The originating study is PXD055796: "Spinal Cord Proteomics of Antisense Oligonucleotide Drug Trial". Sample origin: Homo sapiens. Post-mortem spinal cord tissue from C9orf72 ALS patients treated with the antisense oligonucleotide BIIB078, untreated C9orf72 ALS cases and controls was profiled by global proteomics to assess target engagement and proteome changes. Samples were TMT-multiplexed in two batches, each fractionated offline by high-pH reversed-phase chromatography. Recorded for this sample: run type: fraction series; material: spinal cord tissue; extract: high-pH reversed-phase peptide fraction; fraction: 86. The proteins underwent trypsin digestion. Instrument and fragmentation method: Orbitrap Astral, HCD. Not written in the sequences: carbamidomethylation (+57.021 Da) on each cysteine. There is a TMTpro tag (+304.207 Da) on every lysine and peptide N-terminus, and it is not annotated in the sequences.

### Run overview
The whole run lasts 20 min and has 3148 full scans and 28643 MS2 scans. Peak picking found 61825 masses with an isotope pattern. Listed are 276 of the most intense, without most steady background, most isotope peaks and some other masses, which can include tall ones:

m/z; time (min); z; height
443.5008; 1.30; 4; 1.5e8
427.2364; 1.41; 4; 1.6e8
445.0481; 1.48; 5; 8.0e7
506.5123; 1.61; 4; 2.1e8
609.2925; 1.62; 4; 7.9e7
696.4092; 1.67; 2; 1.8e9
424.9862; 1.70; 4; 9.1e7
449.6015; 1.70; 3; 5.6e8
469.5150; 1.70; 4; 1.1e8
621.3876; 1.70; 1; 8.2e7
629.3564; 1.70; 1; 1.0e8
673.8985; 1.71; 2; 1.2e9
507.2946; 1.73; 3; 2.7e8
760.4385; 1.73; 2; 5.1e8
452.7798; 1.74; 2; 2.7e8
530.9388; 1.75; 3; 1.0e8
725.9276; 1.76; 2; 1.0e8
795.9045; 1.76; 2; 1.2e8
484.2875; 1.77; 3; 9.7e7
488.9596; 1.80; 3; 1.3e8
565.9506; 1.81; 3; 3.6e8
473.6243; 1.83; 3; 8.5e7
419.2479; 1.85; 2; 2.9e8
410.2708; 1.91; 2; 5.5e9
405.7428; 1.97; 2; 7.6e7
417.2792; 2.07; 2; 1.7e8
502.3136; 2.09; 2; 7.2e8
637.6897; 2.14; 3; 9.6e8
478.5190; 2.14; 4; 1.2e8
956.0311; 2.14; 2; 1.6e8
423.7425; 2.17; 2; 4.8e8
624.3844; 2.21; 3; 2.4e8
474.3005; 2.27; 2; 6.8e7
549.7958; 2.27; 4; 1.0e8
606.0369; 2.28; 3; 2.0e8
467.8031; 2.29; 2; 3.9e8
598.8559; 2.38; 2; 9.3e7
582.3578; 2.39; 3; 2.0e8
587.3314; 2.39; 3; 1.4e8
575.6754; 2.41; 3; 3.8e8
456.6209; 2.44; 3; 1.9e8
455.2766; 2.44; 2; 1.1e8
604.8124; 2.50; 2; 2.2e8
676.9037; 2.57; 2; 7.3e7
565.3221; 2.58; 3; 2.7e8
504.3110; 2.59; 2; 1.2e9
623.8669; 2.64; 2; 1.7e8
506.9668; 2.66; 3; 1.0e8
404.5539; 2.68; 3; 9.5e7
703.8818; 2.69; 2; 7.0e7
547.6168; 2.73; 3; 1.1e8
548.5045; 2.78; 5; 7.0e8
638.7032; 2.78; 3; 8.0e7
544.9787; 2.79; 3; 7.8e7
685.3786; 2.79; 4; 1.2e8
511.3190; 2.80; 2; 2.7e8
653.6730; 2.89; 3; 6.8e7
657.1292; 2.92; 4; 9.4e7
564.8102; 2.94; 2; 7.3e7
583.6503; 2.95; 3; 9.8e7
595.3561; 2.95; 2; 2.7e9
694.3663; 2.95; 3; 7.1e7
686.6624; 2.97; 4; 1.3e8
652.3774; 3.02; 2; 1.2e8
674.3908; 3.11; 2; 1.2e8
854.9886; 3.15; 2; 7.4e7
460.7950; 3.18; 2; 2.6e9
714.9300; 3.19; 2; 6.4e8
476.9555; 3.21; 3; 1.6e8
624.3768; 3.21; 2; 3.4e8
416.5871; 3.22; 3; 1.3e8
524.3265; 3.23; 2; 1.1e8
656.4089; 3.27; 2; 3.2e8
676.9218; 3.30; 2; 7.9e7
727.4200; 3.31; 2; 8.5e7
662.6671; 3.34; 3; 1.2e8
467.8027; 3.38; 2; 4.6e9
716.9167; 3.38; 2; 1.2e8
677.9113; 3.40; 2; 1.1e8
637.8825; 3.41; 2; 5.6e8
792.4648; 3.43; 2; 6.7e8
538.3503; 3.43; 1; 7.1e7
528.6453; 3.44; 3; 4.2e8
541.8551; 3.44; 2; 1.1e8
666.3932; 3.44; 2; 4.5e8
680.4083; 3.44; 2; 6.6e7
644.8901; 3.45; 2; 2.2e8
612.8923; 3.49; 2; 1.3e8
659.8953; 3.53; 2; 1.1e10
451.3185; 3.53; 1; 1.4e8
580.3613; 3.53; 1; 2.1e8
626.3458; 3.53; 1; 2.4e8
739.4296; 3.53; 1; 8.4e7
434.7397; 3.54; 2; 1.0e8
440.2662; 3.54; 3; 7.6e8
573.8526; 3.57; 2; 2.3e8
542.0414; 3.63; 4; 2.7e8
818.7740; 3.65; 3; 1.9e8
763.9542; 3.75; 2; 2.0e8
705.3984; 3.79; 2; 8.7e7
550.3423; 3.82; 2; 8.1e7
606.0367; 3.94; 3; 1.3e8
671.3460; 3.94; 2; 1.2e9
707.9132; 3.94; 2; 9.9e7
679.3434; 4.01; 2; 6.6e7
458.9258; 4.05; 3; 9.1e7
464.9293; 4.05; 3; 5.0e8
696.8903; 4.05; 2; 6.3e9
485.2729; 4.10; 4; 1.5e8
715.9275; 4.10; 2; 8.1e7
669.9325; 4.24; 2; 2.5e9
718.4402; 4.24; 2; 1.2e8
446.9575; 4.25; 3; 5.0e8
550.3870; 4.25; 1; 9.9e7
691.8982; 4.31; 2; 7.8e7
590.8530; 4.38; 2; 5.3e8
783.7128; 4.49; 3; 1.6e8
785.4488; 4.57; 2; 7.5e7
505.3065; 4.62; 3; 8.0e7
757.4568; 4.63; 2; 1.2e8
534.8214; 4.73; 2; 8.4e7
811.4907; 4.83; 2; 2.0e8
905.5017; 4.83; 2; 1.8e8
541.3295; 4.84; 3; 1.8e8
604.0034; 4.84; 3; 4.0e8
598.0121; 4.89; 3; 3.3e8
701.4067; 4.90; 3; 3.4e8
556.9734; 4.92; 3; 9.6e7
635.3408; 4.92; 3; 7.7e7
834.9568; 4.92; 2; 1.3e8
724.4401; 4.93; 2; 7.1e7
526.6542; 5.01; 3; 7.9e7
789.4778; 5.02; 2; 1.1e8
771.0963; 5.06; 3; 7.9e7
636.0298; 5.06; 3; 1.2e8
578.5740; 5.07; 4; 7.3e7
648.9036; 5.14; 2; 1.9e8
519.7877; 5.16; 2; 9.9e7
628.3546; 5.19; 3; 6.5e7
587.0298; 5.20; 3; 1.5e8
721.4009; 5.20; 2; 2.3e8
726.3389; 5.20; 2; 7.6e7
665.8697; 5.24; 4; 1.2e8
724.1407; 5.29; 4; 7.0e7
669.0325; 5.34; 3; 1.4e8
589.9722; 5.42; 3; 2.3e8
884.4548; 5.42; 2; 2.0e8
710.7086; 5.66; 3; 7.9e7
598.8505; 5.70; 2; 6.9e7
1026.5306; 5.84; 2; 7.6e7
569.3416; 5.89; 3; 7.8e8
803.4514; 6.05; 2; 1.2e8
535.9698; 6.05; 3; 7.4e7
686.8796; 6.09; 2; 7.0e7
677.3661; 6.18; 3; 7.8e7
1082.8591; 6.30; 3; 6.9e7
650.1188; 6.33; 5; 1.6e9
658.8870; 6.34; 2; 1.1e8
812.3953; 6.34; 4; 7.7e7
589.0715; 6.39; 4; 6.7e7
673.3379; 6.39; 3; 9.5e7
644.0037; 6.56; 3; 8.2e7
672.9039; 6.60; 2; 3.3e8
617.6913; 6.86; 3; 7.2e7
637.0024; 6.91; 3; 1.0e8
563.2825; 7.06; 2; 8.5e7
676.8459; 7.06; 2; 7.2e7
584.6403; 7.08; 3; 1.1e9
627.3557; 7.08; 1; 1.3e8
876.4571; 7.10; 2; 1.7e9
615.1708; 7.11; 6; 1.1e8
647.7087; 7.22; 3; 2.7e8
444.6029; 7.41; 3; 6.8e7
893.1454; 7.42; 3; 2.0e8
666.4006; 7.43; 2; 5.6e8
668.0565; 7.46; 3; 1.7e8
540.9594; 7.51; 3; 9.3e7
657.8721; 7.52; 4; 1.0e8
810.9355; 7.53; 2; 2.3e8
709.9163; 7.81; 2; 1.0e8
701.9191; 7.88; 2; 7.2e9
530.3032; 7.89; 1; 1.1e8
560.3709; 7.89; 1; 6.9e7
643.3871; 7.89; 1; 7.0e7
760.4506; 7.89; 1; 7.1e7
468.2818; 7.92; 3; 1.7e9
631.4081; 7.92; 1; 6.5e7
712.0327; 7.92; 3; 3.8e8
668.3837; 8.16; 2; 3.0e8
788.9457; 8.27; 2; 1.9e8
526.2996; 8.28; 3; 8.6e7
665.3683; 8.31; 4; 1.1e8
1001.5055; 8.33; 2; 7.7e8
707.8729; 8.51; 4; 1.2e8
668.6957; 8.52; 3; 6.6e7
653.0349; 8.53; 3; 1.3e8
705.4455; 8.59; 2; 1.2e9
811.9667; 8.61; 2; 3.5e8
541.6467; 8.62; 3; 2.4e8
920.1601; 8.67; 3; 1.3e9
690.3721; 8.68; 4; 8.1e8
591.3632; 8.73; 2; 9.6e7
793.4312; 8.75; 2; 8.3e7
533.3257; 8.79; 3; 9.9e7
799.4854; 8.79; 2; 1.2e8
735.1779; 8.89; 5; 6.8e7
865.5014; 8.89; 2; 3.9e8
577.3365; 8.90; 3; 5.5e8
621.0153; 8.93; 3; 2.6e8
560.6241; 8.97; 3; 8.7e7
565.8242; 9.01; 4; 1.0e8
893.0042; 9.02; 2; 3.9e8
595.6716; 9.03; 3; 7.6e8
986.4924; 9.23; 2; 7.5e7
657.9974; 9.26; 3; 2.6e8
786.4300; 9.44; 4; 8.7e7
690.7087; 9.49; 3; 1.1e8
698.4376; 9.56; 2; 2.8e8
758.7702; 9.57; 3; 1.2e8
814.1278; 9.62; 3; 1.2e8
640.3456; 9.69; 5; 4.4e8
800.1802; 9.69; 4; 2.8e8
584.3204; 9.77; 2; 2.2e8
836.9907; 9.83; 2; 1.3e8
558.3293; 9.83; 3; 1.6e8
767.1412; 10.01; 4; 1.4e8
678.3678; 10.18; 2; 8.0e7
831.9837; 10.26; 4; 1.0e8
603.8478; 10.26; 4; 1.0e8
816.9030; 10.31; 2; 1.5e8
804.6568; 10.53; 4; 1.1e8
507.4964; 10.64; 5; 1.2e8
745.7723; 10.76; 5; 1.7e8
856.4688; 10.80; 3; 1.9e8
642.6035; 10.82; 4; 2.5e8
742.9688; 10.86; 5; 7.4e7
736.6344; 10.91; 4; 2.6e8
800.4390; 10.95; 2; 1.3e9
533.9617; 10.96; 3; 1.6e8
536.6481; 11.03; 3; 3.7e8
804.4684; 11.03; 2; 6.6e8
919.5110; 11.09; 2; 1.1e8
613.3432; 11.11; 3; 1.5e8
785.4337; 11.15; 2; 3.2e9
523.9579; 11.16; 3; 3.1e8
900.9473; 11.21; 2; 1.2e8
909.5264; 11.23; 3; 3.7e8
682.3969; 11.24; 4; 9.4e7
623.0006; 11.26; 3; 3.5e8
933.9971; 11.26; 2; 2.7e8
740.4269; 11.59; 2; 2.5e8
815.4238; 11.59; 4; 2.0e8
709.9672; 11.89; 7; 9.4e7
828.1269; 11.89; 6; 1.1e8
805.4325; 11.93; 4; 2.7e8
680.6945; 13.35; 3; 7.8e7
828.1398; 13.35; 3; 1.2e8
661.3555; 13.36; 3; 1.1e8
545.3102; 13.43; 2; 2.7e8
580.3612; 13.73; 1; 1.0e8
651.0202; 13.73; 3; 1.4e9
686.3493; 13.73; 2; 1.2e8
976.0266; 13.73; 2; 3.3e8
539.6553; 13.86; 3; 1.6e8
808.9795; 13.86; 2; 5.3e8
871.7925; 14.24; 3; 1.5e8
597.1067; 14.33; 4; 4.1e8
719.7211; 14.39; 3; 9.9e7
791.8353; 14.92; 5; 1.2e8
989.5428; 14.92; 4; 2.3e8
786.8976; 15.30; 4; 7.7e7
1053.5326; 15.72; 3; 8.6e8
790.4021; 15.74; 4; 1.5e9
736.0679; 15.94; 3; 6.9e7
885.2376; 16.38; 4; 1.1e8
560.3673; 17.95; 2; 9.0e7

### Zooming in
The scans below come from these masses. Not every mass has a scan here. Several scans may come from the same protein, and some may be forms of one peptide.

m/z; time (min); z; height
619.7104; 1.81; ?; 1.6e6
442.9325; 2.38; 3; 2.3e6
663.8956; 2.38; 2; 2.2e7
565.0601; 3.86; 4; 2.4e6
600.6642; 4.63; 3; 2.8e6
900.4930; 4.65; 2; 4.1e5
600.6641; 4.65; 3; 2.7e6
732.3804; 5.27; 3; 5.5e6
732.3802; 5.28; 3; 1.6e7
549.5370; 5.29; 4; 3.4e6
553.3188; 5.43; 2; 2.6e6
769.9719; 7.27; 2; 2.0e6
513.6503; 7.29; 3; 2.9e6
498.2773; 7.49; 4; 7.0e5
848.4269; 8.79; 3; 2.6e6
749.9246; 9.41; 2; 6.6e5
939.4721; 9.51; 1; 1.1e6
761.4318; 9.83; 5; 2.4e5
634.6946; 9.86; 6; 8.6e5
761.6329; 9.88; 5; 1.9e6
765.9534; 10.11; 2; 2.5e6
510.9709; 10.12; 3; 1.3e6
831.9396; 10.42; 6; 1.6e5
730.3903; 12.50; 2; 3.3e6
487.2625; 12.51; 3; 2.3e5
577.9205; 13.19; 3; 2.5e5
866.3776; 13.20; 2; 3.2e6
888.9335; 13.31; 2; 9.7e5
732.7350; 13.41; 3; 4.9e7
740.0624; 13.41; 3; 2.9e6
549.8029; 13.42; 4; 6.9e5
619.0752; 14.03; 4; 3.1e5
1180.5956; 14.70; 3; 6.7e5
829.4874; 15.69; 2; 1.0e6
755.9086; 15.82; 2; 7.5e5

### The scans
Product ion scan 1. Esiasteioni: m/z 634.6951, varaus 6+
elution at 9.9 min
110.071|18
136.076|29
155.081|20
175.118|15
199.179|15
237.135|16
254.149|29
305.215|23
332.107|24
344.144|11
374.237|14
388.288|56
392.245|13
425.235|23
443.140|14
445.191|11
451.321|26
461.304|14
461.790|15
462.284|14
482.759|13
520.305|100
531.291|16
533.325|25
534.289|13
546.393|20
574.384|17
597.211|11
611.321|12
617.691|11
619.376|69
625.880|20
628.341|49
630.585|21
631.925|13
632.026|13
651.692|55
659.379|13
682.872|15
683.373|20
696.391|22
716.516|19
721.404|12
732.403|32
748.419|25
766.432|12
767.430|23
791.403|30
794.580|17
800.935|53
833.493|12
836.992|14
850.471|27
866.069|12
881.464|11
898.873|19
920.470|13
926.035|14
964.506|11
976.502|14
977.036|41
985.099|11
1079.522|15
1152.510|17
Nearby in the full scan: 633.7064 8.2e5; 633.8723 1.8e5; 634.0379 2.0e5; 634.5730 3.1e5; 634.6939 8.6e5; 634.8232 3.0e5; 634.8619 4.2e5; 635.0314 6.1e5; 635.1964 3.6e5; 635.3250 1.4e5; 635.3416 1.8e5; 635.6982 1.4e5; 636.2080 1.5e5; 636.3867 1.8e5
Identified fragments:
b(2): 520.305
b(3): 619.376
y(15)^3+: 651.692
y(11)^2+: 800.935
y(15)^2+: 977.036
y(10)^2+: 732.403
int. PGV: 254.149
y(12)^2+: 850.471
y(1): 451.321
b(4): 748.419
int. TDD: 332.107
intact tag: 305.215
y(9)^2+ M+1: 683.373
immonium H: 110.071
y(9)^2+: 682.872
b(7): 1079.522
b(11)^2+: 926.035
b(1): 392.245
y(11)^3+: 534.289
y(4): 766.432
y(17)^3+: 833.493
b(6): 964.506
int. DDL: 344.144
int. VETD: 445.191
Best match: SQVETDDLILKPGVVHVIDVDRGEEK, firm, 98%
Protein: Aquaporin-4 (AQP4, P55087)

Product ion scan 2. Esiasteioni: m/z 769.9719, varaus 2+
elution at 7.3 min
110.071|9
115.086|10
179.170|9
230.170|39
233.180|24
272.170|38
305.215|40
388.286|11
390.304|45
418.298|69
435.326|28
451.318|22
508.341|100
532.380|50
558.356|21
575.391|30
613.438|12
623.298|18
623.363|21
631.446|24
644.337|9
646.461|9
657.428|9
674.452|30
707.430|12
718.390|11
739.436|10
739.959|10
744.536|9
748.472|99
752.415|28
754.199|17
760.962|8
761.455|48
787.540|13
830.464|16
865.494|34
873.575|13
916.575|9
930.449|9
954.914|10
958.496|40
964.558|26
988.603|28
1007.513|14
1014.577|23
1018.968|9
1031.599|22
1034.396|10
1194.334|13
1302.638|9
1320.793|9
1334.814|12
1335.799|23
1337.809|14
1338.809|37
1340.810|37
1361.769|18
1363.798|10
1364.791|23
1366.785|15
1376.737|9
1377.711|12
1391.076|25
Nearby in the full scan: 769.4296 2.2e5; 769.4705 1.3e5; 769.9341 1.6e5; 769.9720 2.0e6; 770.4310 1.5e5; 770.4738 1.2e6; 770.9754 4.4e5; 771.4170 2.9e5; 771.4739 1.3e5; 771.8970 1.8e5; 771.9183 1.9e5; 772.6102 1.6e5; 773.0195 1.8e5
Identified fragments:
y(2): 508.341
b(1): 418.298
prec-17^2+: 761.455
a(1): 390.304
intact tag: 305.215
y(5): 865.494
b(2): 575.391
b(3): 674.452
y(4): 752.415
y(6): 964.558
b(6)-17: 1014.577
b(6): 1031.599
y(1): 451.318
b(2)-17: 558.356
y(3): 623.363
b(4): 787.540
b(5): 916.575
a(3): 646.461
b(3)-17: 657.428
prec-18^2+: 760.962
Best match: LR[Deamidated]VLEDGK, good, 90%
Protein: Kinesin-like protein KIF2A (KIF2A, O00139) (or a close relative)

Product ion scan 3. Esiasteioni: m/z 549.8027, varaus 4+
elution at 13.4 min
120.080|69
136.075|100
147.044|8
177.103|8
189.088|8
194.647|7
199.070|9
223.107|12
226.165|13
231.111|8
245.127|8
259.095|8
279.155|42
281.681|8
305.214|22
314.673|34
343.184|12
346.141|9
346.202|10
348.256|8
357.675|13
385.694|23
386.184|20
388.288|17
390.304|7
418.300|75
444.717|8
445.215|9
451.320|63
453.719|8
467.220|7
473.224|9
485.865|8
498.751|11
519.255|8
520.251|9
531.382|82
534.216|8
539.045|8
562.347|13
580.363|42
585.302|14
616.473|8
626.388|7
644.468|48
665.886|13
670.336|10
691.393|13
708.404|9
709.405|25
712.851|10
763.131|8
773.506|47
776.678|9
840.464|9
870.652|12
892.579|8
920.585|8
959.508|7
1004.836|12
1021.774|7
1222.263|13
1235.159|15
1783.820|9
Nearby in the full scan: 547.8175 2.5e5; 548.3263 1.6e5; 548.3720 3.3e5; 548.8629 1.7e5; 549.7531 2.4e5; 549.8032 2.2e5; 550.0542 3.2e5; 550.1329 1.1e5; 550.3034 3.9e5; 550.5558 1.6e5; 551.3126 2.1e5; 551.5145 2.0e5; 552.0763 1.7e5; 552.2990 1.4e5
Identified fragments:
immonium Y: 136.075
b(2): 531.382
b(1): 418.300
immonium F: 120.080
y(1): 451.320
b(3): 644.468
b(4): 773.506
y(2): 580.363
y(3): 709.405
intact tag: 305.214
y(1)^2+: 226.165
y(3)-18: 691.393
y(2)-18: 562.347
y(3)-18^2+: 346.202
int. TS: 189.088
a(5): 892.579
a(3): 616.473
b(5): 920.585
y(2)-18^2+: 281.681
int. EE: 259.095
y(5): 959.508
a(1): 390.304
Best match: LLLEFTDTSYEEK, firm, 99%
Protein: Glutathione S-transferase Mu 3 (GSTM3, P21266)

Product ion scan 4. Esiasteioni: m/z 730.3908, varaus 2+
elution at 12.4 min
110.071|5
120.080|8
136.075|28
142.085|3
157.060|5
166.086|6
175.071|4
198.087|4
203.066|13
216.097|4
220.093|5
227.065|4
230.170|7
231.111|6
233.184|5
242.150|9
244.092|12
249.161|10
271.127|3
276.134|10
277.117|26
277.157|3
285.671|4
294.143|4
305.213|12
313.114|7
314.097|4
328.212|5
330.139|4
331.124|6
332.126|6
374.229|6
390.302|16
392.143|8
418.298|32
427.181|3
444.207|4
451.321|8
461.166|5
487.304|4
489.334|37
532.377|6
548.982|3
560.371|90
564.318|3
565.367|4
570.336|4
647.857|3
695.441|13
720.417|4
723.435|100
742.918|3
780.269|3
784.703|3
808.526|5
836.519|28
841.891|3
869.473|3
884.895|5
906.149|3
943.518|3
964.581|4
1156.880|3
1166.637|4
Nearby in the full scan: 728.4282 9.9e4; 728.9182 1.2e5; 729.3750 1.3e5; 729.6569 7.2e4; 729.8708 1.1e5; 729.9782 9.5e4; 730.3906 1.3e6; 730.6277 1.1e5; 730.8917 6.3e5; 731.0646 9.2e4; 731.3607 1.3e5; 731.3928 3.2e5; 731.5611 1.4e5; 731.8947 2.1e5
Identified fragments:
b(4): 723.435
b(3): 560.371
b(2): 489.334
b(1): 418.298
b(5): 836.519
immonium Y: 136.075
y(2)-17: 277.117
a(1): 390.302
a(4): 695.441
int. SD: 203.066
intact tag: 305.213
int. DQ: 244.092
y(2)-18: 276.134
int. LQ: 242.150
y(3)-17: 392.143
immonium F: 120.080
int. QSD-18: 313.114
y(1): 166.086
a(3): 532.377
int. QSD: 331.124
a(5): 808.526
b(6): 964.581
int. SD-28: 175.071
int. QS: 216.097
b(8): 1166.637
int. QS-18: 198.087
y(2): 294.143
int. LQSD: 444.207
Best match: IAAYLQSDQF, firm, 99%
Protein: Glutathione S-transferase Mu 3 (GSTM3, P21266)

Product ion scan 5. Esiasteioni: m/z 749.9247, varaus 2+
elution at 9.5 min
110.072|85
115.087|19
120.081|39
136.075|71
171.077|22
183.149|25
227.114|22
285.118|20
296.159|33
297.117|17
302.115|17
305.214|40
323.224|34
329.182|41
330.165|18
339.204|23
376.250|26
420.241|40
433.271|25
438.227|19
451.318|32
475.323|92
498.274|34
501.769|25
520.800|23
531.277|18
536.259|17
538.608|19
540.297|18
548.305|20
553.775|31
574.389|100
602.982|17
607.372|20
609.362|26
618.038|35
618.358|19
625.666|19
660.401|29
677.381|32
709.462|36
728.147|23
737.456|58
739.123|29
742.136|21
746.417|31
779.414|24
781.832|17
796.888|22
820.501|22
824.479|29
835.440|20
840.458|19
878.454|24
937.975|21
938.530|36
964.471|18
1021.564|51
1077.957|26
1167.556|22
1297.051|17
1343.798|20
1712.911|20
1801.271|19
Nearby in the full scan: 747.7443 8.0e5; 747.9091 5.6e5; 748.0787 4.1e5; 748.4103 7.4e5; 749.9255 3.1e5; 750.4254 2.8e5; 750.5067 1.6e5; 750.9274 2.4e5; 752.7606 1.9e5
Identified fragments:
b(3): 574.389
b(2): 475.323
immonium Y: 136.075
b(4): 737.456
b(7)-18: 1021.564
y(3)-18: 329.182
intact tag: 305.214
a(4): 709.462
b(6): 938.530
b(5): 824.479
b(1): 376.250
y(3)-17: 330.165
Best match: AVVYSNTIQSI, firm, 99%
Protein: Guanine nucleotide-binding protein G(i) subunit alpha-2 (GNAI2, P04899) (or a close relative)

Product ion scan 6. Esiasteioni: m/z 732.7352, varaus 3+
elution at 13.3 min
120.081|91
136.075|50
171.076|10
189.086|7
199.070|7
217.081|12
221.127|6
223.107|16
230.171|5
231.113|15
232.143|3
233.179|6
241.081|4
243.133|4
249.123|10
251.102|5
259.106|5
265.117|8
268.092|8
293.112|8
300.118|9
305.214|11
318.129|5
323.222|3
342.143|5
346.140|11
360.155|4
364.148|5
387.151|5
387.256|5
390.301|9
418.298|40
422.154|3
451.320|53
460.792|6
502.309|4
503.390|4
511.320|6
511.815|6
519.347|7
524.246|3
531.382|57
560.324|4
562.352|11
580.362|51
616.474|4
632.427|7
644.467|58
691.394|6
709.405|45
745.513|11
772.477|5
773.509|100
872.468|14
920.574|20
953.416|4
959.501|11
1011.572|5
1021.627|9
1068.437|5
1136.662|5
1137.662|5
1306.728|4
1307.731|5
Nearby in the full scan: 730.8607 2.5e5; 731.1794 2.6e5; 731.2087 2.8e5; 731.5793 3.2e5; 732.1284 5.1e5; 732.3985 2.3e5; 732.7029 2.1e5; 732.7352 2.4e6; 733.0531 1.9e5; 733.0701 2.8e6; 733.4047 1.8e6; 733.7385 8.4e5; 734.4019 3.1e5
The same neutral mass as scan 3, at another charge and at about the same time. Recurring here: that scan's b(2), b(3), b(4), b(5), y(1), y(2), y(3) and y(5).
Identified fragments:
b(4): 773.509
immonium F: 120.081
b(3): 644.467
b(2): 531.382
y(1): 451.320
y(2): 580.362
immonium Y: 136.075
y(3): 709.405
b(1): 418.298
b(5): 920.574
int. SY-28: 223.107
int. FT-18: 231.113
y(4): 872.468
int. TD: 217.081
intact tag: 305.214
int. FTD-18: 346.140
y(2)-18: 562.352
a(4): 745.513
y(5): 959.501
int. FT: 249.123
int. TS-18: 171.076
a(1): 390.301
int. TDT-18: 300.118
b(6): 1021.627
int. YE: 293.112
int. YE-28: 265.117
int. TD-18: 199.070
int. TS: 189.086
y(3)-18: 691.394
int. FT-28: 221.127
b(7) M+1: 1137.662
int. FTD: 364.148
int. SY: 251.102
b(7): 1136.662
b(9)-18 M+1: 1307.731
int. TDT: 318.129
b(9)-18: 1306.728
a(2): 503.390
int. LE: 243.133
a(3): 616.474
int. YEE: 422.154
Best match: LLLEFTDTSYEEK, firm, 99%
Protein: Glutathione S-transferase Mu 3 (GSTM3, P21266)

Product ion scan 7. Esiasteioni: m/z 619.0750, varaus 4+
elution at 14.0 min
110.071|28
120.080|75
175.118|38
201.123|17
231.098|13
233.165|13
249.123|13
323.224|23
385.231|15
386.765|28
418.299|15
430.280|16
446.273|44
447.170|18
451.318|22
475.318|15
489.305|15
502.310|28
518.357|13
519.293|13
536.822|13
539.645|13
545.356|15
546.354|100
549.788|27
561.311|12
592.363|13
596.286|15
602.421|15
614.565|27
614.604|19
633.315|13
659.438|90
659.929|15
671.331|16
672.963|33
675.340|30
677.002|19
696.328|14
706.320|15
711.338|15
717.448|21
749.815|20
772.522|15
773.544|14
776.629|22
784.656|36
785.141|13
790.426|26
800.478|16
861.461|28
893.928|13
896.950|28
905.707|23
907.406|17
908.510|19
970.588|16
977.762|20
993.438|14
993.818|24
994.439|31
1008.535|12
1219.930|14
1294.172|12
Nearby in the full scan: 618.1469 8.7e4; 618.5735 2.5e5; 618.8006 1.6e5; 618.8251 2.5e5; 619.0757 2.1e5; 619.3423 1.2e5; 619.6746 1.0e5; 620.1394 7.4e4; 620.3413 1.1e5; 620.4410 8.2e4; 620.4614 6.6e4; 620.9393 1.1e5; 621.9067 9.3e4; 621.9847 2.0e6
Identified fragments:
b(3): 546.354
b(4): 659.438
immonium F: 120.080
y(4): 446.273
y(1): 175.118
y(9) M+1: 994.439
y(6): 675.340
int. SETE: 447.170
b(7)-18: 970.588
b(2): 475.318
b(5): 772.522
y(9): 993.438
a(3): 518.357
Best match: GLAILSETEFLSCANDASIR isolated at M+2, good, 90%
Protein: Phospholipase A-2-activating protein (PLAA, Q9Y263)

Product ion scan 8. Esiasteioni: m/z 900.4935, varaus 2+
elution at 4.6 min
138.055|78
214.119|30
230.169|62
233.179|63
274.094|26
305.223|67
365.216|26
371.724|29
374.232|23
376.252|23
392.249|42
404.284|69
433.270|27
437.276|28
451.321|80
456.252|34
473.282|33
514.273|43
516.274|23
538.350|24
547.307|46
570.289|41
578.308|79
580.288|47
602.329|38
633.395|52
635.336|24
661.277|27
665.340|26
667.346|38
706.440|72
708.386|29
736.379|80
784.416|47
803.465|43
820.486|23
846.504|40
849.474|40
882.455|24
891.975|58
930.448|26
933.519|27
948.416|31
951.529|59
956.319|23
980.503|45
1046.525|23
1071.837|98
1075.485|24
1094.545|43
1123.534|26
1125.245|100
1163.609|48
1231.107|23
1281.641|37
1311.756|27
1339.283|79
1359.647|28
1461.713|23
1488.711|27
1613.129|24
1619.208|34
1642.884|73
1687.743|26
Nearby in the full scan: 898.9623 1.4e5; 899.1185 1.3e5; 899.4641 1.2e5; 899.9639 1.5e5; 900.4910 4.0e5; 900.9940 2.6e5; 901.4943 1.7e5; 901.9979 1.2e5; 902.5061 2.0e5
Identified fragments:
y(1): 451.321
b(5): 736.379
b(3): 578.308
y(4): 706.440
y(6): 951.529
prec-17^2+: 891.975
b(7): 980.503
b(8): 1094.545
y(5)-17: 803.465
b(1): 392.249
b(6): 849.474
a(5): 708.386
y(6)-18: 933.519
b(4): 665.340
y(2): 538.350
y(5): 820.486
Best match: SADSAIMNPASK, firm, 99%
Protein: Clathrin heavy chain 1 (CLTC, Q00610)

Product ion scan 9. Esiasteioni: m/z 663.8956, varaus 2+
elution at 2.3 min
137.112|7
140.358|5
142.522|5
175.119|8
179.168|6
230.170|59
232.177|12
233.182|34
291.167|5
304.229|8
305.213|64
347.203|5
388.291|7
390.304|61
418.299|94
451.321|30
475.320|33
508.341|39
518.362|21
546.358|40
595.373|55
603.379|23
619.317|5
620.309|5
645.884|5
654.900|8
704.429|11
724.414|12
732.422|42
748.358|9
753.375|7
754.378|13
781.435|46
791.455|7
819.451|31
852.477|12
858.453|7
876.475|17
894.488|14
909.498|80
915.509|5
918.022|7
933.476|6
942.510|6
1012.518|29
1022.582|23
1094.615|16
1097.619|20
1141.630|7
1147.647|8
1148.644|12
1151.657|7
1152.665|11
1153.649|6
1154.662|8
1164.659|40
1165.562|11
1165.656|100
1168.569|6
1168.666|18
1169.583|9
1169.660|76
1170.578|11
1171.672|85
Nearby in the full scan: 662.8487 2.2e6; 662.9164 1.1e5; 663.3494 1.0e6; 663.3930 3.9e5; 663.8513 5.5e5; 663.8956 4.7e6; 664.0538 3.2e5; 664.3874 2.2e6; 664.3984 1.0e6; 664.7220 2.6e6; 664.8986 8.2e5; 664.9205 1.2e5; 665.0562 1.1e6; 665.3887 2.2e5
Identified fragments:
b(1): 418.299
y(7): 909.498
intact tag: 305.213
a(1): 390.304
y(3): 595.373
y(5): 781.435
b(5): 732.422
b(3): 546.358
y(2): 508.341
b(2): 475.320
b(6): 819.451
y(1): 451.321
b(4): 603.379
a(3): 518.362
b(7): 876.475
y(6): 852.477
y(4): 724.414
a(5): 704.429
a(6): 791.455
Best match: LGAGESGK, firm, 99%
Protein: Guanine nucleotide-binding protein G(i) subunit alpha-2 (GNAI2, P04899) (or a close relative)

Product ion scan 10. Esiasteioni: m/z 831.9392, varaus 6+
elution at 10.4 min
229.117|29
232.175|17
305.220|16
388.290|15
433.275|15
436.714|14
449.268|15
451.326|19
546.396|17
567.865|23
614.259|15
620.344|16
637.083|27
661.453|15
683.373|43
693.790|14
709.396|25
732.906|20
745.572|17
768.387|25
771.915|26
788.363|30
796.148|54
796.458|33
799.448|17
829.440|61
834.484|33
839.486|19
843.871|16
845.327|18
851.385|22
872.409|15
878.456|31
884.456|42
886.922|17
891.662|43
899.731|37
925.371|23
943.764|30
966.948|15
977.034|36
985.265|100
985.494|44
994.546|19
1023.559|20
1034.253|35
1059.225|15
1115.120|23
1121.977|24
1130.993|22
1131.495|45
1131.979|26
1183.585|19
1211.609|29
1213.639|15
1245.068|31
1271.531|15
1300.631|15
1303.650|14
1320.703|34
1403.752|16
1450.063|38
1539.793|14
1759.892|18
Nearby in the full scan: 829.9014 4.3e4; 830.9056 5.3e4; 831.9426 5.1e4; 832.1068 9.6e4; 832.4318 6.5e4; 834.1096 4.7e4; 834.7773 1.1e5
Identified fragments:
b(17)^2+ M+1: 1131.495
y(15)^2+: 977.034
y(3): 709.396
b(17)-18^2+: 1121.977
b(17)^2+: 1130.993
b(12)^2+: 851.385
y(1): 451.326
b(5): 872.409
b(20)^2+: 1300.631
b(2): 449.268
Best match: GSYMEVEDN[Deamidated]RSQVETDDLILKPGVVHVIDVDRGEEK isolated at M+2, speculative, 30%; else GSYMEVEDNRSQ[Deamidated]VETDDLILKPGVVHVIDVDRGEEK isolated at M+2, speculative, 5%
Protein: Aquaporin-4 (AQP4, P55087), if the peptide is right

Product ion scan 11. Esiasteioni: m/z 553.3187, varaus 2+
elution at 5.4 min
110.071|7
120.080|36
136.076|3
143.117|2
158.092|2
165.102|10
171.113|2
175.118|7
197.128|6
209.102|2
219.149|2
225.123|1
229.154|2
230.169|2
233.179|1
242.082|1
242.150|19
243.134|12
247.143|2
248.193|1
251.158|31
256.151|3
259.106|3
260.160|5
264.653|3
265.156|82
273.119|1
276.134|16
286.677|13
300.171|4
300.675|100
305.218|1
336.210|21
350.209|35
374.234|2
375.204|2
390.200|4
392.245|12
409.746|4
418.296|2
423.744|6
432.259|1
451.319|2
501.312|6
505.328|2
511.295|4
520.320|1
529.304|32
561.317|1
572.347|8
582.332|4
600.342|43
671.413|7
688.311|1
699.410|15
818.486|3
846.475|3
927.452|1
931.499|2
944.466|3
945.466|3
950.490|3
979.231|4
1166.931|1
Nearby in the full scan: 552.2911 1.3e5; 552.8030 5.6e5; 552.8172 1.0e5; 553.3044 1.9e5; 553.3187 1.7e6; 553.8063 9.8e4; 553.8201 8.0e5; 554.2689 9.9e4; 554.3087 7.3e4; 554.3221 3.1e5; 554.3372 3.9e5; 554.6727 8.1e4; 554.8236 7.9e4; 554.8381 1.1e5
Identified fragments:
b(3): 600.342
immonium F: 120.080
b(4)^2+: 350.209
b(2): 529.304
y(2)-18: 242.150
b(4): 699.410
y(2)-17: 243.134
b(1): 392.245
a(3): 572.347
a(4): 671.413
immonium H: 110.071
a(2): 501.312
b(5)^2+: 423.744
y(2): 260.160
y(3)-17: 390.200
b(3)-18: 582.332
b(2)-18: 511.295
a(5): 818.486
b(5): 846.475
int. VFQ: 375.204
Best match: SHAVFQI, good, 95%
Protein: Kinesin-like protein KIF2A (KIF2A, O00139) (or a close relative)

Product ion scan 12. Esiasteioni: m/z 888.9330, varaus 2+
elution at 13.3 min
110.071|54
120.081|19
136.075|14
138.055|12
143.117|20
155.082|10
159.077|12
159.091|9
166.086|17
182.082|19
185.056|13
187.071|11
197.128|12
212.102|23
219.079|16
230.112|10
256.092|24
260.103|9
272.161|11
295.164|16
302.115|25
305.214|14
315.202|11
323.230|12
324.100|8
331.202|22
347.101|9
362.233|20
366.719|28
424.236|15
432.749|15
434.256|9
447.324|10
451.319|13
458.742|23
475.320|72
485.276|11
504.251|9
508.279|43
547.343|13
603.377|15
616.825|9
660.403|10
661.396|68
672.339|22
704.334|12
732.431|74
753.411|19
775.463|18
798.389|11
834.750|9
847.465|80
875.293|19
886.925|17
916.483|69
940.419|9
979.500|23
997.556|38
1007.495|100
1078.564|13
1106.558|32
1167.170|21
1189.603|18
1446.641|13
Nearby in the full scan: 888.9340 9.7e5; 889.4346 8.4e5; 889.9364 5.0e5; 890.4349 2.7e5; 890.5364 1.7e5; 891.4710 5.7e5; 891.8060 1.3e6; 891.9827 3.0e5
Identified fragments:
b(6): 1007.495
b(5): 847.465
b(4): 732.431
b(2): 475.320
b(3): 661.396
b(7): 1106.558
a(6): 979.500
int. ATG-18: 212.102
b(1): 362.233
y(1): 182.082
b(8)-64: 1189.603
y(2): 295.164
intact tag: 305.214
immonium Y: 136.075
a(7): 1078.564
int. TGL: 272.161
a(2): 447.324
int. ATG: 230.112
immonium W: 159.091
int. ADC: 347.101
Best match: GLWADCVM[Oxidation]ATGLY, firm, 99%
Protein: Claudin-11 (CLDN11, O75508)

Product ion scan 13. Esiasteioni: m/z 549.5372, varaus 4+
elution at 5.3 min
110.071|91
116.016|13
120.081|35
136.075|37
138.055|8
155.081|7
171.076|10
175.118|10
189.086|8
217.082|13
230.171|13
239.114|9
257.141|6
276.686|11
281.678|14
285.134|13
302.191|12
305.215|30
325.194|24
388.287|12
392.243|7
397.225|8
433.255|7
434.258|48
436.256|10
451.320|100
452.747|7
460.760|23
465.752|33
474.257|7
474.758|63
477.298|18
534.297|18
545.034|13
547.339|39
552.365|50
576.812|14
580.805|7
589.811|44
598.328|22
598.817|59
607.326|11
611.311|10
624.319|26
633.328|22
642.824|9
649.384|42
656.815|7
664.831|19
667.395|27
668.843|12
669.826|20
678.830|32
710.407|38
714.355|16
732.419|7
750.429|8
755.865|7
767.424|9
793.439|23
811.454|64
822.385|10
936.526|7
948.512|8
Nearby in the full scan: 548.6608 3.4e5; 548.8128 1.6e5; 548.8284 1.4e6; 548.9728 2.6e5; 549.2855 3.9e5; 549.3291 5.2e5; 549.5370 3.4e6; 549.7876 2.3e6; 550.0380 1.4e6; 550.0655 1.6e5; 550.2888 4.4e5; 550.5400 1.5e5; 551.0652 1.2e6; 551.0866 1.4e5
Identified fragments:
y(1): 451.320
immonium H: 110.071
b(4): 811.454
b(5)^2+: 474.758
b(7)^2+: 598.817
y(2): 552.365
b(1): 434.258
b(7)-18^2+: 589.811
y(3)-18: 649.384
b(2): 547.339
b(3): 710.407
immonium Y: 136.075
immonium F: 120.081
b(5)-18^2+: 465.752
b(8)^2+: 678.830
intact tag: 305.215
y(3): 667.395
y(8)^2+: 624.319
y(3)-18^2+: 325.194
b(4)-18: 793.439
b(8)-18^2+: 669.826
b(9)^2+: 714.355
prec-18^4+: 545.034
int. HF: 285.134
int. TD: 217.082
y(2)^2+: 276.686
b(11)^2+: 822.385
int. TH: 239.114
b(5): 948.512
y(4)-18: 750.429
int. TD-28: 189.086
b(10)-18^2+: 755.865
int. HF-28: 257.141
Best match: EIYTHFTCATDTK, firm, 99%
Protein: Guanine nucleotide-binding protein G(i) subunit alpha-2 (GNAI2, P04899) (or a close relative)

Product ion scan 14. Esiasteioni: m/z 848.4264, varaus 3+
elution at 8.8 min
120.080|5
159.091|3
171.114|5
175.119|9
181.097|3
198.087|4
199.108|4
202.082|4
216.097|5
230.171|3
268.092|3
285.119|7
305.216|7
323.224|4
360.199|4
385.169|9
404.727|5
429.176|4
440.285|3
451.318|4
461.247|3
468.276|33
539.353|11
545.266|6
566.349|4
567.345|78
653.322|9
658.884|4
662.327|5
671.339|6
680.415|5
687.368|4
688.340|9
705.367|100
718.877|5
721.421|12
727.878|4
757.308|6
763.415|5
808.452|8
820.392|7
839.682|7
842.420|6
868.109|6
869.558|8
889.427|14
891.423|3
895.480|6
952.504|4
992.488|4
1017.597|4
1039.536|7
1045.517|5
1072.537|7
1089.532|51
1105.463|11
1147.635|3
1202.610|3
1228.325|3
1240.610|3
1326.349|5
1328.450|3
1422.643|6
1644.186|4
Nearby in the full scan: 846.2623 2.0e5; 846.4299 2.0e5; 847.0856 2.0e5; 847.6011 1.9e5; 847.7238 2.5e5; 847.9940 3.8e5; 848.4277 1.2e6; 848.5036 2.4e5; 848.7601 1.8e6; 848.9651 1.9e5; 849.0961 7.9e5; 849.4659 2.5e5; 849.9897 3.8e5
Identified fragments:
y(7): 705.367
b(2): 567.345
y(11): 1089.532
b(1): 468.276
b(4): 721.421
a(2): 539.353
y(1): 175.119
y(7)-17: 688.340
int. PTAD: 385.169
b(5): 808.452
intact tag: 305.216
b(8): 1039.536
y(8): 820.392
y(11)^2+: 545.266
b(6): 895.480
prec-18^3+: 842.420
int. PT-28: 171.114
immonium F: 120.080
int. NT: 216.097
b(7): 952.504
y(4): 360.199
y(10): 992.488
int. SN: 202.082
int. NT-18: 198.087
int. PT: 199.108
y(12): 1202.610
y(5): 461.247
b(10): 1240.610
a(1): 440.285
int. PT-18: 181.097
y(9): 891.423
Best match: YVPGSSGSSNTLPTADPFTGAGR, firm, 99%
Protein: Phospholipase A-2-activating protein (PLAA, Q9Y263)

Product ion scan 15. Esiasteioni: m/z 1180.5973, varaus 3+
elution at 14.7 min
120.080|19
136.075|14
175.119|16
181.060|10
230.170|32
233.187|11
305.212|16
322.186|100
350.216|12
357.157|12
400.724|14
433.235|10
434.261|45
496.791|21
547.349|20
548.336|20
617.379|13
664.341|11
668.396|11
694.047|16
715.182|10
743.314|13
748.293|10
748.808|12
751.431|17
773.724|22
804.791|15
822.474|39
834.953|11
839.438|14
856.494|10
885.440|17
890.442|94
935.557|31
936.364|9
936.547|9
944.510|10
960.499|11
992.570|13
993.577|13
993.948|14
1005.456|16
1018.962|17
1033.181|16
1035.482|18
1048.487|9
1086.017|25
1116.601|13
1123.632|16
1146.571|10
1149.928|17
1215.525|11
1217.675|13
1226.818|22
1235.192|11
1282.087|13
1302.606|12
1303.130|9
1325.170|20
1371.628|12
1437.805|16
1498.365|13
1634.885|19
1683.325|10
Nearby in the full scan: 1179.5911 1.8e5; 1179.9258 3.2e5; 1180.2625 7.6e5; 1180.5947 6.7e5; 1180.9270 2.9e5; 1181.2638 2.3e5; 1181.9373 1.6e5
Identified fragments:
y(2): 322.186
y(7): 890.442
b(1): 434.261
b(5): 822.474
b(6): 935.557
b(2): 547.349
immonium F: 120.080
b(4): 751.431
y(8): 1005.456
b(8): 1123.632
y(1): 175.119
b(7) M+1: 993.577
b(7): 992.570
int. PVC: 357.157
y(5): 664.341
int. PVCEFD: 748.293
Best match: EIGFAIGMPVCEFDMVKDPEVQDFR isolated at M+2, firm, 99%
Protein: Phosphatidylinositol 4,5-bisphosphate 3-kinase catalytic subunit alpha isoform (PIK3CA, P42336)

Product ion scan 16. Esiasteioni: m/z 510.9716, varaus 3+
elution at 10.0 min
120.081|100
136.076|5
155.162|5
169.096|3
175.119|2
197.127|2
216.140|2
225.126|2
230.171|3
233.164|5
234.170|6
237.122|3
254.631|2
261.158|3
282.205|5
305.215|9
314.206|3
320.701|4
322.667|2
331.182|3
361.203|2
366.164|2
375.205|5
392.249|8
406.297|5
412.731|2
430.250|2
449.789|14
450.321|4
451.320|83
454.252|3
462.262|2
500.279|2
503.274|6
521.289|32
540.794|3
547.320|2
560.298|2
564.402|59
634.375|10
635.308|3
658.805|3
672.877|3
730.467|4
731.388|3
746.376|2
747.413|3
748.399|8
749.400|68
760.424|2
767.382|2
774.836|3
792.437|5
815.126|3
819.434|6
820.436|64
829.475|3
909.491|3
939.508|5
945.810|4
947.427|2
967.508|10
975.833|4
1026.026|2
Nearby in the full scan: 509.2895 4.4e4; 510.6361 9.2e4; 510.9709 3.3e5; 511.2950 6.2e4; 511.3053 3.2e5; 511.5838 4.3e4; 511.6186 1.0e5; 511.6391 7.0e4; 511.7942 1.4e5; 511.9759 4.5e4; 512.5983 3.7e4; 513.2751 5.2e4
Identified fragments:
immonium F: 120.081
y(1): 451.320
b(4): 749.400
b(5): 820.436
y(2): 564.402
b(2): 521.289
b(6): 967.508
b(3): 634.375
intact tag: 305.215
b(1): 392.249
b(2)-18: 503.274
int. FL-28: 233.164
a(6): 939.508
a(5): 792.437
int. FL: 261.158
b(4)-18: 731.388
Best match: SELDAFLK, firm, 99%
Protein: Proteasome activator complex subunit 1 (PSME1, Q06323)

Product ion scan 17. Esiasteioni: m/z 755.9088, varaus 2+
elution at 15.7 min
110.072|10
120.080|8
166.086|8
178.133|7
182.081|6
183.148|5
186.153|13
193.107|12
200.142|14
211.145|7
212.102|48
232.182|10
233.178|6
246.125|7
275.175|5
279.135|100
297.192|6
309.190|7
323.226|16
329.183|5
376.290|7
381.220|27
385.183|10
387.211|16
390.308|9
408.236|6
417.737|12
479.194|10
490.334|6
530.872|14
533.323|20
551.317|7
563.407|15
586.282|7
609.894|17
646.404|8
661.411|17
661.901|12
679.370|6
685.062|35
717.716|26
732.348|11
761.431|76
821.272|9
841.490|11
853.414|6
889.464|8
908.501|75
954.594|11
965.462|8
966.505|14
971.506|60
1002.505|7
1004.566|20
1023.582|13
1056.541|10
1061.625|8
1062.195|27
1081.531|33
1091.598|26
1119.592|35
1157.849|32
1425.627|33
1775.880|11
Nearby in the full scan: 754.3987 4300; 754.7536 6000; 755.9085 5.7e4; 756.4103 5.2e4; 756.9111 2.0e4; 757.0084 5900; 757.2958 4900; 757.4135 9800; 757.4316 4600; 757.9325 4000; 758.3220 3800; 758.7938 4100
Identified fragments:
y(2): 279.135
b(4): 761.431
b(5): 908.501
b(7): 1119.592
a(7): 1091.598
b(2): 533.323
a(1): 390.308
b(3): 646.404
immonium F: 120.080
y(5)-17: 586.282
y(1): 182.081
Best match: LDLDFPNLPY, firm, 99%
Protein: Glutathione S-transferase Mu 3 (GSTM3, P21266)

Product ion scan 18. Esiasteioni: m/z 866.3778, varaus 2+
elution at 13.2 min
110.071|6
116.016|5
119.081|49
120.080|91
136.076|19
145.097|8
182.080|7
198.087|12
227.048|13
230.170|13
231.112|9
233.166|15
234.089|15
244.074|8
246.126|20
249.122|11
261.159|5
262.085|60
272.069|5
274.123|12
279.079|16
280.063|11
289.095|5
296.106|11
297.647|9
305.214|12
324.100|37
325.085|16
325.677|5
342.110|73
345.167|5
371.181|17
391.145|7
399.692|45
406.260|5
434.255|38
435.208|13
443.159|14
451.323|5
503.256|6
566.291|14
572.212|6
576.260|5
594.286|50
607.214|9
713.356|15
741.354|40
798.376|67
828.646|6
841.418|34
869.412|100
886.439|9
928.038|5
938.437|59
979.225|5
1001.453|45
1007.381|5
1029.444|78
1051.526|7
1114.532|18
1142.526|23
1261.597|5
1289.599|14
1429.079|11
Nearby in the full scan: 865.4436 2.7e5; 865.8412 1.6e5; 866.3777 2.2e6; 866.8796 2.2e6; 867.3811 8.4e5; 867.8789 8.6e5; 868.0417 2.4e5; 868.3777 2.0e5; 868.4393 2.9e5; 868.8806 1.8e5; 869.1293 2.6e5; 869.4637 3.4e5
Identified fragments:
b(5): 869.412
immonium F: 120.080
b(6): 1029.444
y(2): 342.110
b(4): 798.376
int. TC: 262.085
b(2): 594.286
a(6): 1001.453
b(3): 741.354
b(1): 434.255
y(2)-18: 324.100
a(5): 841.418
b(7): 1142.526
int. CL-28: 246.126
immonium Y: 136.076
a(7): 1114.532
int. LF-28: 233.166
a(3): 713.356
int. TC-28: 234.089
b(8): 1289.599
a(2): 566.291
y(3): 443.159
intact tag: 305.214
int. CL: 274.123
int. FT: 249.122
int. FT-18: 231.112
int. TC-18: 244.074
y(1): 182.080
y(4)-18: 572.212
a(8): 1261.597
a(1): 406.260
int. LF: 261.159
int. GAC: 289.095
Best match: ECFGACLFTCY, firm, 99%
Protein: Clathrin heavy chain 1 (CLTC, Q00610)

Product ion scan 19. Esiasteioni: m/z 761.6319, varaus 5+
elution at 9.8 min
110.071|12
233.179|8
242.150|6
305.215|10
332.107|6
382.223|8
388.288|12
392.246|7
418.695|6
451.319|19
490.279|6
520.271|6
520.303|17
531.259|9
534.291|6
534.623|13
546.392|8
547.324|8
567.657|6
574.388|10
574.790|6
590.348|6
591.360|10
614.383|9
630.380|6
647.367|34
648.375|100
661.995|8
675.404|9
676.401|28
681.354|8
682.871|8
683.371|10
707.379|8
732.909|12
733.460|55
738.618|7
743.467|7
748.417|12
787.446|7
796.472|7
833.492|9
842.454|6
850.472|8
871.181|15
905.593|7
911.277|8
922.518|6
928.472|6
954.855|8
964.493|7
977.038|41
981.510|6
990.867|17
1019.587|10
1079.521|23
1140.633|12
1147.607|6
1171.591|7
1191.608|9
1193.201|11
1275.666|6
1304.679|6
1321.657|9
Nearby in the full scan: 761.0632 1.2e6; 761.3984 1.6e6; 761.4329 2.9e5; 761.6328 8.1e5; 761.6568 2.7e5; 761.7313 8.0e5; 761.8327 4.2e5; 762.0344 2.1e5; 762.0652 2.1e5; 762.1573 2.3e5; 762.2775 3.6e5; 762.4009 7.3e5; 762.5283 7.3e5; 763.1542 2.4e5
Identified fragments:
y(15)^2+: 977.038
b(7): 1079.521
y(1): 451.319
b(2): 520.303
y(18)^3+: 871.181
y(11)^3+ M+1: 534.623
b(4): 748.417
immonium H: 110.071
y(16)^2+: 1193.201
y(9)^2+ M+1: 683.371
intact tag: 305.215
y(17)^3+: 833.492
y(9)^2+: 682.871
y(12)^2+: 850.472
b(6): 964.493
b(1): 392.246
int. PGVVH: 490.279
y(11)^3+: 534.291
int. TDD: 332.107
y(5): 922.518
Best match: SQVETDDLILKPGVVHVIDVDRGEEK isolated at M+1, firm, 99%
Protein: Aquaporin-4 (AQP4, P55087)

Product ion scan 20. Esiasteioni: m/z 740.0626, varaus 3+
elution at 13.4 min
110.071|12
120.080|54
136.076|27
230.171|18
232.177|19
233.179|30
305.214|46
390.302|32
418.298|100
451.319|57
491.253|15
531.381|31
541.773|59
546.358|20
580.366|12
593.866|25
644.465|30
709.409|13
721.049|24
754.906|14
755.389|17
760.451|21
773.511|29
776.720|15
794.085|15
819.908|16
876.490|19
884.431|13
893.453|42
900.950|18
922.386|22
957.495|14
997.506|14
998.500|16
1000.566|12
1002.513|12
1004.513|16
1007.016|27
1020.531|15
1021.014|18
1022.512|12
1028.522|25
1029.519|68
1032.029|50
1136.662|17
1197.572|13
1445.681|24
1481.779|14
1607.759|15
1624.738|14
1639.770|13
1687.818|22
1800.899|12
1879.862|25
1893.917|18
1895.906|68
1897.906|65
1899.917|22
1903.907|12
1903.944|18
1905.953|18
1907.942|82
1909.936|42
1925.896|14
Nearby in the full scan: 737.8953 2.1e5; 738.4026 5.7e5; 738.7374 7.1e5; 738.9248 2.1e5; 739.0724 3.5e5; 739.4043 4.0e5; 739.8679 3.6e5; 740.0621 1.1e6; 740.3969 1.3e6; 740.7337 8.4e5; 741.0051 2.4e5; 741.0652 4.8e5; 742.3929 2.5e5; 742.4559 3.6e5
Against scan 6, the neutral mass is about 21.98 Da heavier. The peaks in common include that scan's b(1), b(2), b(3), b(4), b(7), y(1) and y(2).
Identified fragments:
b(1): 418.298
y(6)^2+: 541.773
y(1): 451.319
immonium F: 120.080
intact tag: 305.214
a(1): 390.302
b(2): 531.381
b(3): 644.465
b(4): 773.511
immonium Y: 136.076
y(9): 1445.681
y(11): 1687.818
y(12)^2+: 900.950
b(7): 1136.662
y(5)^2+: 491.253
y(7): 1197.572
y(2): 580.366
y(12): 1800.899
Best match: LLLEFTDTSYEEK, carrying a sodium ion in place of a proton (+21.982 Da) at an undetermined site, good, 90%
Protein: Glutathione S-transferase Mu 3 (GSTM3, P21266)

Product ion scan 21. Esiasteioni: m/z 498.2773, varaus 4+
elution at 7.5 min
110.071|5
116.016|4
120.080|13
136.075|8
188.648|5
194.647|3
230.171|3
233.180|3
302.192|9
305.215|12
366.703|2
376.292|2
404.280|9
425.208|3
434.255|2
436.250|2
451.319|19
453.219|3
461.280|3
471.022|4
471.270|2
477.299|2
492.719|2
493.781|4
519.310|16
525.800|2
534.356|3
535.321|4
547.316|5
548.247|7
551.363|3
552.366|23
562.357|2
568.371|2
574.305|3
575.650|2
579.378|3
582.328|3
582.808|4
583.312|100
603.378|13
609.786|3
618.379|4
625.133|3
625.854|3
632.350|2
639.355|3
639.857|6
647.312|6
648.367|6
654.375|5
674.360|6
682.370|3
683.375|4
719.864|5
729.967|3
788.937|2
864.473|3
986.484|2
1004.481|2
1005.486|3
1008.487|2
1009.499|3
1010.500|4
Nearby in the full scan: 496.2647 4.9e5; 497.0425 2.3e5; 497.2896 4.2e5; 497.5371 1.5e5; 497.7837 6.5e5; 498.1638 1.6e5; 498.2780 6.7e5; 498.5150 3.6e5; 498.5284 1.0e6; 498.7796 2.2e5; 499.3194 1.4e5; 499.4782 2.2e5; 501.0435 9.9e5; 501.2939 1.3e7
Identified fragments:
b(7)^2+: 583.312
y(2): 552.366
y(1): 451.319
b(2): 519.310
immonium F: 120.080
intact tag: 305.215
b(1): 404.280
int. FRED: 548.247
b(8)^2+: 639.857
b(9)^2+: 719.864
b(3): 618.379
prec-18^4+: 493.781
y(2)-18: 534.356
b(5)^2+: 461.280
b(7)-18^2+: 574.305
b(6)^2+: 525.800
a(1): 376.292
Best match: VDVFREDLCTK, firm, 99%
Protein: Proteasome activator complex subunit 1 (PSME1, Q06323)

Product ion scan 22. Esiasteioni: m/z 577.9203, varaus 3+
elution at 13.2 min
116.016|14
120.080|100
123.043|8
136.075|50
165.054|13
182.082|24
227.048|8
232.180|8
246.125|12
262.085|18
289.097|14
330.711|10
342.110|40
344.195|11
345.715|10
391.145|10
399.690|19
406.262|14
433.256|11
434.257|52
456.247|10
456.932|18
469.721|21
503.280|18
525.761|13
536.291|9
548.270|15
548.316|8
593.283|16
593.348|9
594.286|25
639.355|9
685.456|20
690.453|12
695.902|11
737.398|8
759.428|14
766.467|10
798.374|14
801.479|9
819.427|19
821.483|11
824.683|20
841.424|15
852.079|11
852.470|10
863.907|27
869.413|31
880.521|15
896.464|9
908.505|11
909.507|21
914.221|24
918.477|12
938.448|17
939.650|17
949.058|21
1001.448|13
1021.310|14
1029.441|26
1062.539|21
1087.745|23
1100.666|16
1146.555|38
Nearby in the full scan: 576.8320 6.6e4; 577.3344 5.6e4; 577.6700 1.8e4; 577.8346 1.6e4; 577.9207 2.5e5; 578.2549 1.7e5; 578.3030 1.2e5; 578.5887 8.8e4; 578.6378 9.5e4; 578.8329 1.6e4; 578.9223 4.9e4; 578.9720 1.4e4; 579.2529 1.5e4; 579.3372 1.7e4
The same neutral mass as scan 18, in a different charge state and at about the same time. The peaks in common include that scan's b(1), b(2), b(4), b(5), b(6), y(1) and y(2).
Identified fragments:
immonium F: 120.080
b(1): 434.257
immonium Y: 136.075
y(2): 342.110
b(5): 869.413
b(6): 1029.441
b(2): 594.286
y(1): 182.082
b(4): 798.374
a(1): 406.262
int. GAC: 289.097
a(6): 1001.448
Best match: ECFGACLFTCY, firm, 99%
Protein: Clathrin heavy chain 1 (CLTC, Q00610)

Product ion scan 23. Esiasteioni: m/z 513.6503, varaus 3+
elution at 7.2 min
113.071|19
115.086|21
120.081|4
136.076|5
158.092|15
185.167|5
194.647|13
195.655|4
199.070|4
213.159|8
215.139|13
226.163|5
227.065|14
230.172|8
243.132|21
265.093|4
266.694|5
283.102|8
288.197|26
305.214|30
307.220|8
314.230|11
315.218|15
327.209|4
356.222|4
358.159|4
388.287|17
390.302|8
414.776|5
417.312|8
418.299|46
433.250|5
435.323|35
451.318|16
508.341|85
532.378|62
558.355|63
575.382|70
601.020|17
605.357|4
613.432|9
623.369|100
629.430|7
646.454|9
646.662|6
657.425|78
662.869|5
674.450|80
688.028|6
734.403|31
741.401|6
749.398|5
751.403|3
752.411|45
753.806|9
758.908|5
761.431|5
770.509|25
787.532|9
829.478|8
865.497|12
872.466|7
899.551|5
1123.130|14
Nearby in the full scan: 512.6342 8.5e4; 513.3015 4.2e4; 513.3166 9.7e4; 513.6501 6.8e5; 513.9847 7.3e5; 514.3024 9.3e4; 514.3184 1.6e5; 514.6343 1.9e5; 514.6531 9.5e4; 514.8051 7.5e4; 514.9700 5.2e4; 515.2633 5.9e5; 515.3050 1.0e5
Same neutral mass as scan 2, at another charge and at about the same time. The peaks in common include that scan's b(2), b(3), b(4), y(1), y(2), y(3), y(4) and y(5).
Identified fragments:
y(3): 623.369
y(2): 508.341
b(3): 674.450
b(3)-17: 657.425
b(2): 575.382
b(2)-17: 558.355
b(1): 418.299
y(4): 752.411
y(4)-18: 734.403
intact tag: 305.214
b(2)^2+: 288.197
b(4)-17: 770.509
int. LE: 243.132
y(1): 451.318
int. LE-28: 215.139
y(5): 865.497
a(3): 646.454
b(4): 787.532
int. VL: 213.159
a(1): 390.302
int. VL-28: 185.167
b(5)-17: 899.551
y(1)^2+: 226.163
y(5)^2+: 433.250
int. LED: 358.159
y(3)-18: 605.357
Best match: LR[Deamidated]VLEDGK, good, 90%
Protein: Kinesin-like protein KIF2A (KIF2A, O00139) (or a close relative)

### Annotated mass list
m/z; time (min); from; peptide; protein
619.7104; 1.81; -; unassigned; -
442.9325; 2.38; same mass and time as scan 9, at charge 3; LGAGESGK; GNAI2 (or a close relative)
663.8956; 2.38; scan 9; LGAGESGK; GNAI2 (or a close relative)
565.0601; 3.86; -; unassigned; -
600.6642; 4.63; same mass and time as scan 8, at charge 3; SADSAIMNPASK; CLTC
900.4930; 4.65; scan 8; SADSAIMNPASK; CLTC
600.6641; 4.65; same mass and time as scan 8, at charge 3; SADSAIMNPASK; CLTC
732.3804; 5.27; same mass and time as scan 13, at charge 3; EIYTHFTCATDTK; GNAI2 (or a close relative)
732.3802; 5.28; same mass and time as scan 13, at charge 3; EIYTHFTCATDTK; GNAI2 (or a close relative)
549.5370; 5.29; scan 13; EIYTHFTCATDTK; GNAI2 (or a close relative)
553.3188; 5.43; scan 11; SHAVFQI; KIF2A (or a close relative)
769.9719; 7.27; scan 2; LR[Deamidated]VLEDGK; KIF2A (or a close relative)
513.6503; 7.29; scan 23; LR[Deamidated]VLEDGK; KIF2A (or a close relative)
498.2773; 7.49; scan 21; VDVFREDLCTK; PSME1
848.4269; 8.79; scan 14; YVPGSSGSSNTLPTADPFTGAGR; PLAA
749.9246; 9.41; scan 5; AVVYSNTIQSI; GNAI2 (or a close relative)
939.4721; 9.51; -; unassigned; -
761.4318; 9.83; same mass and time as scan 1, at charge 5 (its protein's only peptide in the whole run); SQVETDDLILKPGVVHVIDVDRGEEK; AQP4 (rests on one peptide)
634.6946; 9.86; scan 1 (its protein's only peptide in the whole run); SQVETDDLILKPGVVHVIDVDRGEEK; AQP4 (rests on one peptide)
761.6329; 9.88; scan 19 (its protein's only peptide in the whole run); SQVETDDLILKPGVVHVIDVDRGEEK isolated at M+1; AQP4 (rests on one peptide)
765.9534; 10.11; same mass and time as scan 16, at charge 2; SELDAFLK; PSME1
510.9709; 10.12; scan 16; SELDAFLK; PSME1
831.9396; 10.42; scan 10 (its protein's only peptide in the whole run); GSYMEVEDN[Deamidated]RSQVETDDLILKPGVVHVIDVDRGEEK isolated at M+2 (only a guess); AQP4, if the peptide is right (rests on one peptide)
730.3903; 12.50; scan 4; IAAYLQSDQF; GSTM3
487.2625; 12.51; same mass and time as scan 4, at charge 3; IAAYLQSDQF; GSTM3
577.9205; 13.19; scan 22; ECFGACLFTCY; CLTC
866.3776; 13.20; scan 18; ECFGACLFTCY; CLTC
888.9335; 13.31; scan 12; GLWADCVM[Oxidation]ATGLY; CLDN11
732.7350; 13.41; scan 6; LLLEFTDTSYEEK; GSTM3
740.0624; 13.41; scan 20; LLLEFTDTSYEEK + a sodium ion in place of a proton (+21.982 Da) (site open); GSTM3
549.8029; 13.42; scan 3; LLLEFTDTSYEEK; GSTM3
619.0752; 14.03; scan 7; GLAILSETEFLSCANDASIR isolated at M+2; PLAA
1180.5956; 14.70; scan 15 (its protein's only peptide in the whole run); EIGFAIGMPVCEFDMVKDPEVQDFR isolated at M+2; PIK3CA (rests on one peptide)
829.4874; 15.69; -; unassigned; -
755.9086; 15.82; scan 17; LDLDFPNLPY; GSTM3

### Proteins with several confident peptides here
- Scans 2, 11 and 23: 2 peptides of Kinesin-like protein KIF2A (KIF2A, O00139). These scans cover residues 384-391 and 435-441 of its 706 residues. Each could also come from a close relative.
- Scans 3, 4, 6, 17 and 20: 3 peptides of Glutathione S-transferase Mu 3 (GSTM3, P21266). These scans cover residues 23-35, 57-66 and 198-207 of its 225 residues.
- Scans 5, 9 and 13: 3 peptides of Guanine nucleotide-binding protein G(i) subunit alpha-2 (GNAI2, P04899). These scans cover residues 39-46, 71-81 and 319-331 of its 355 residues. Each could also come from a close relative.
- Scans 7 and 14: 2 peptides of Phospholipase A-2-activating protein (PLAA, Q9Y263). These scans cover residues 196-215 and 477-499 of its 795 residues.
- Scans 8, 18 and 22: 2 peptides of Clathrin heavy chain 1 (CLTC, Q00610). These scans cover residues 67-78 and 1564-1574 of its 1675 residues.
- Scans 16 and 21: 2 peptides of Proteasome activator complex subunit 1 (PSME1, Q06323). These scans cover residues 14-24 and 38-45 of its 249 residues.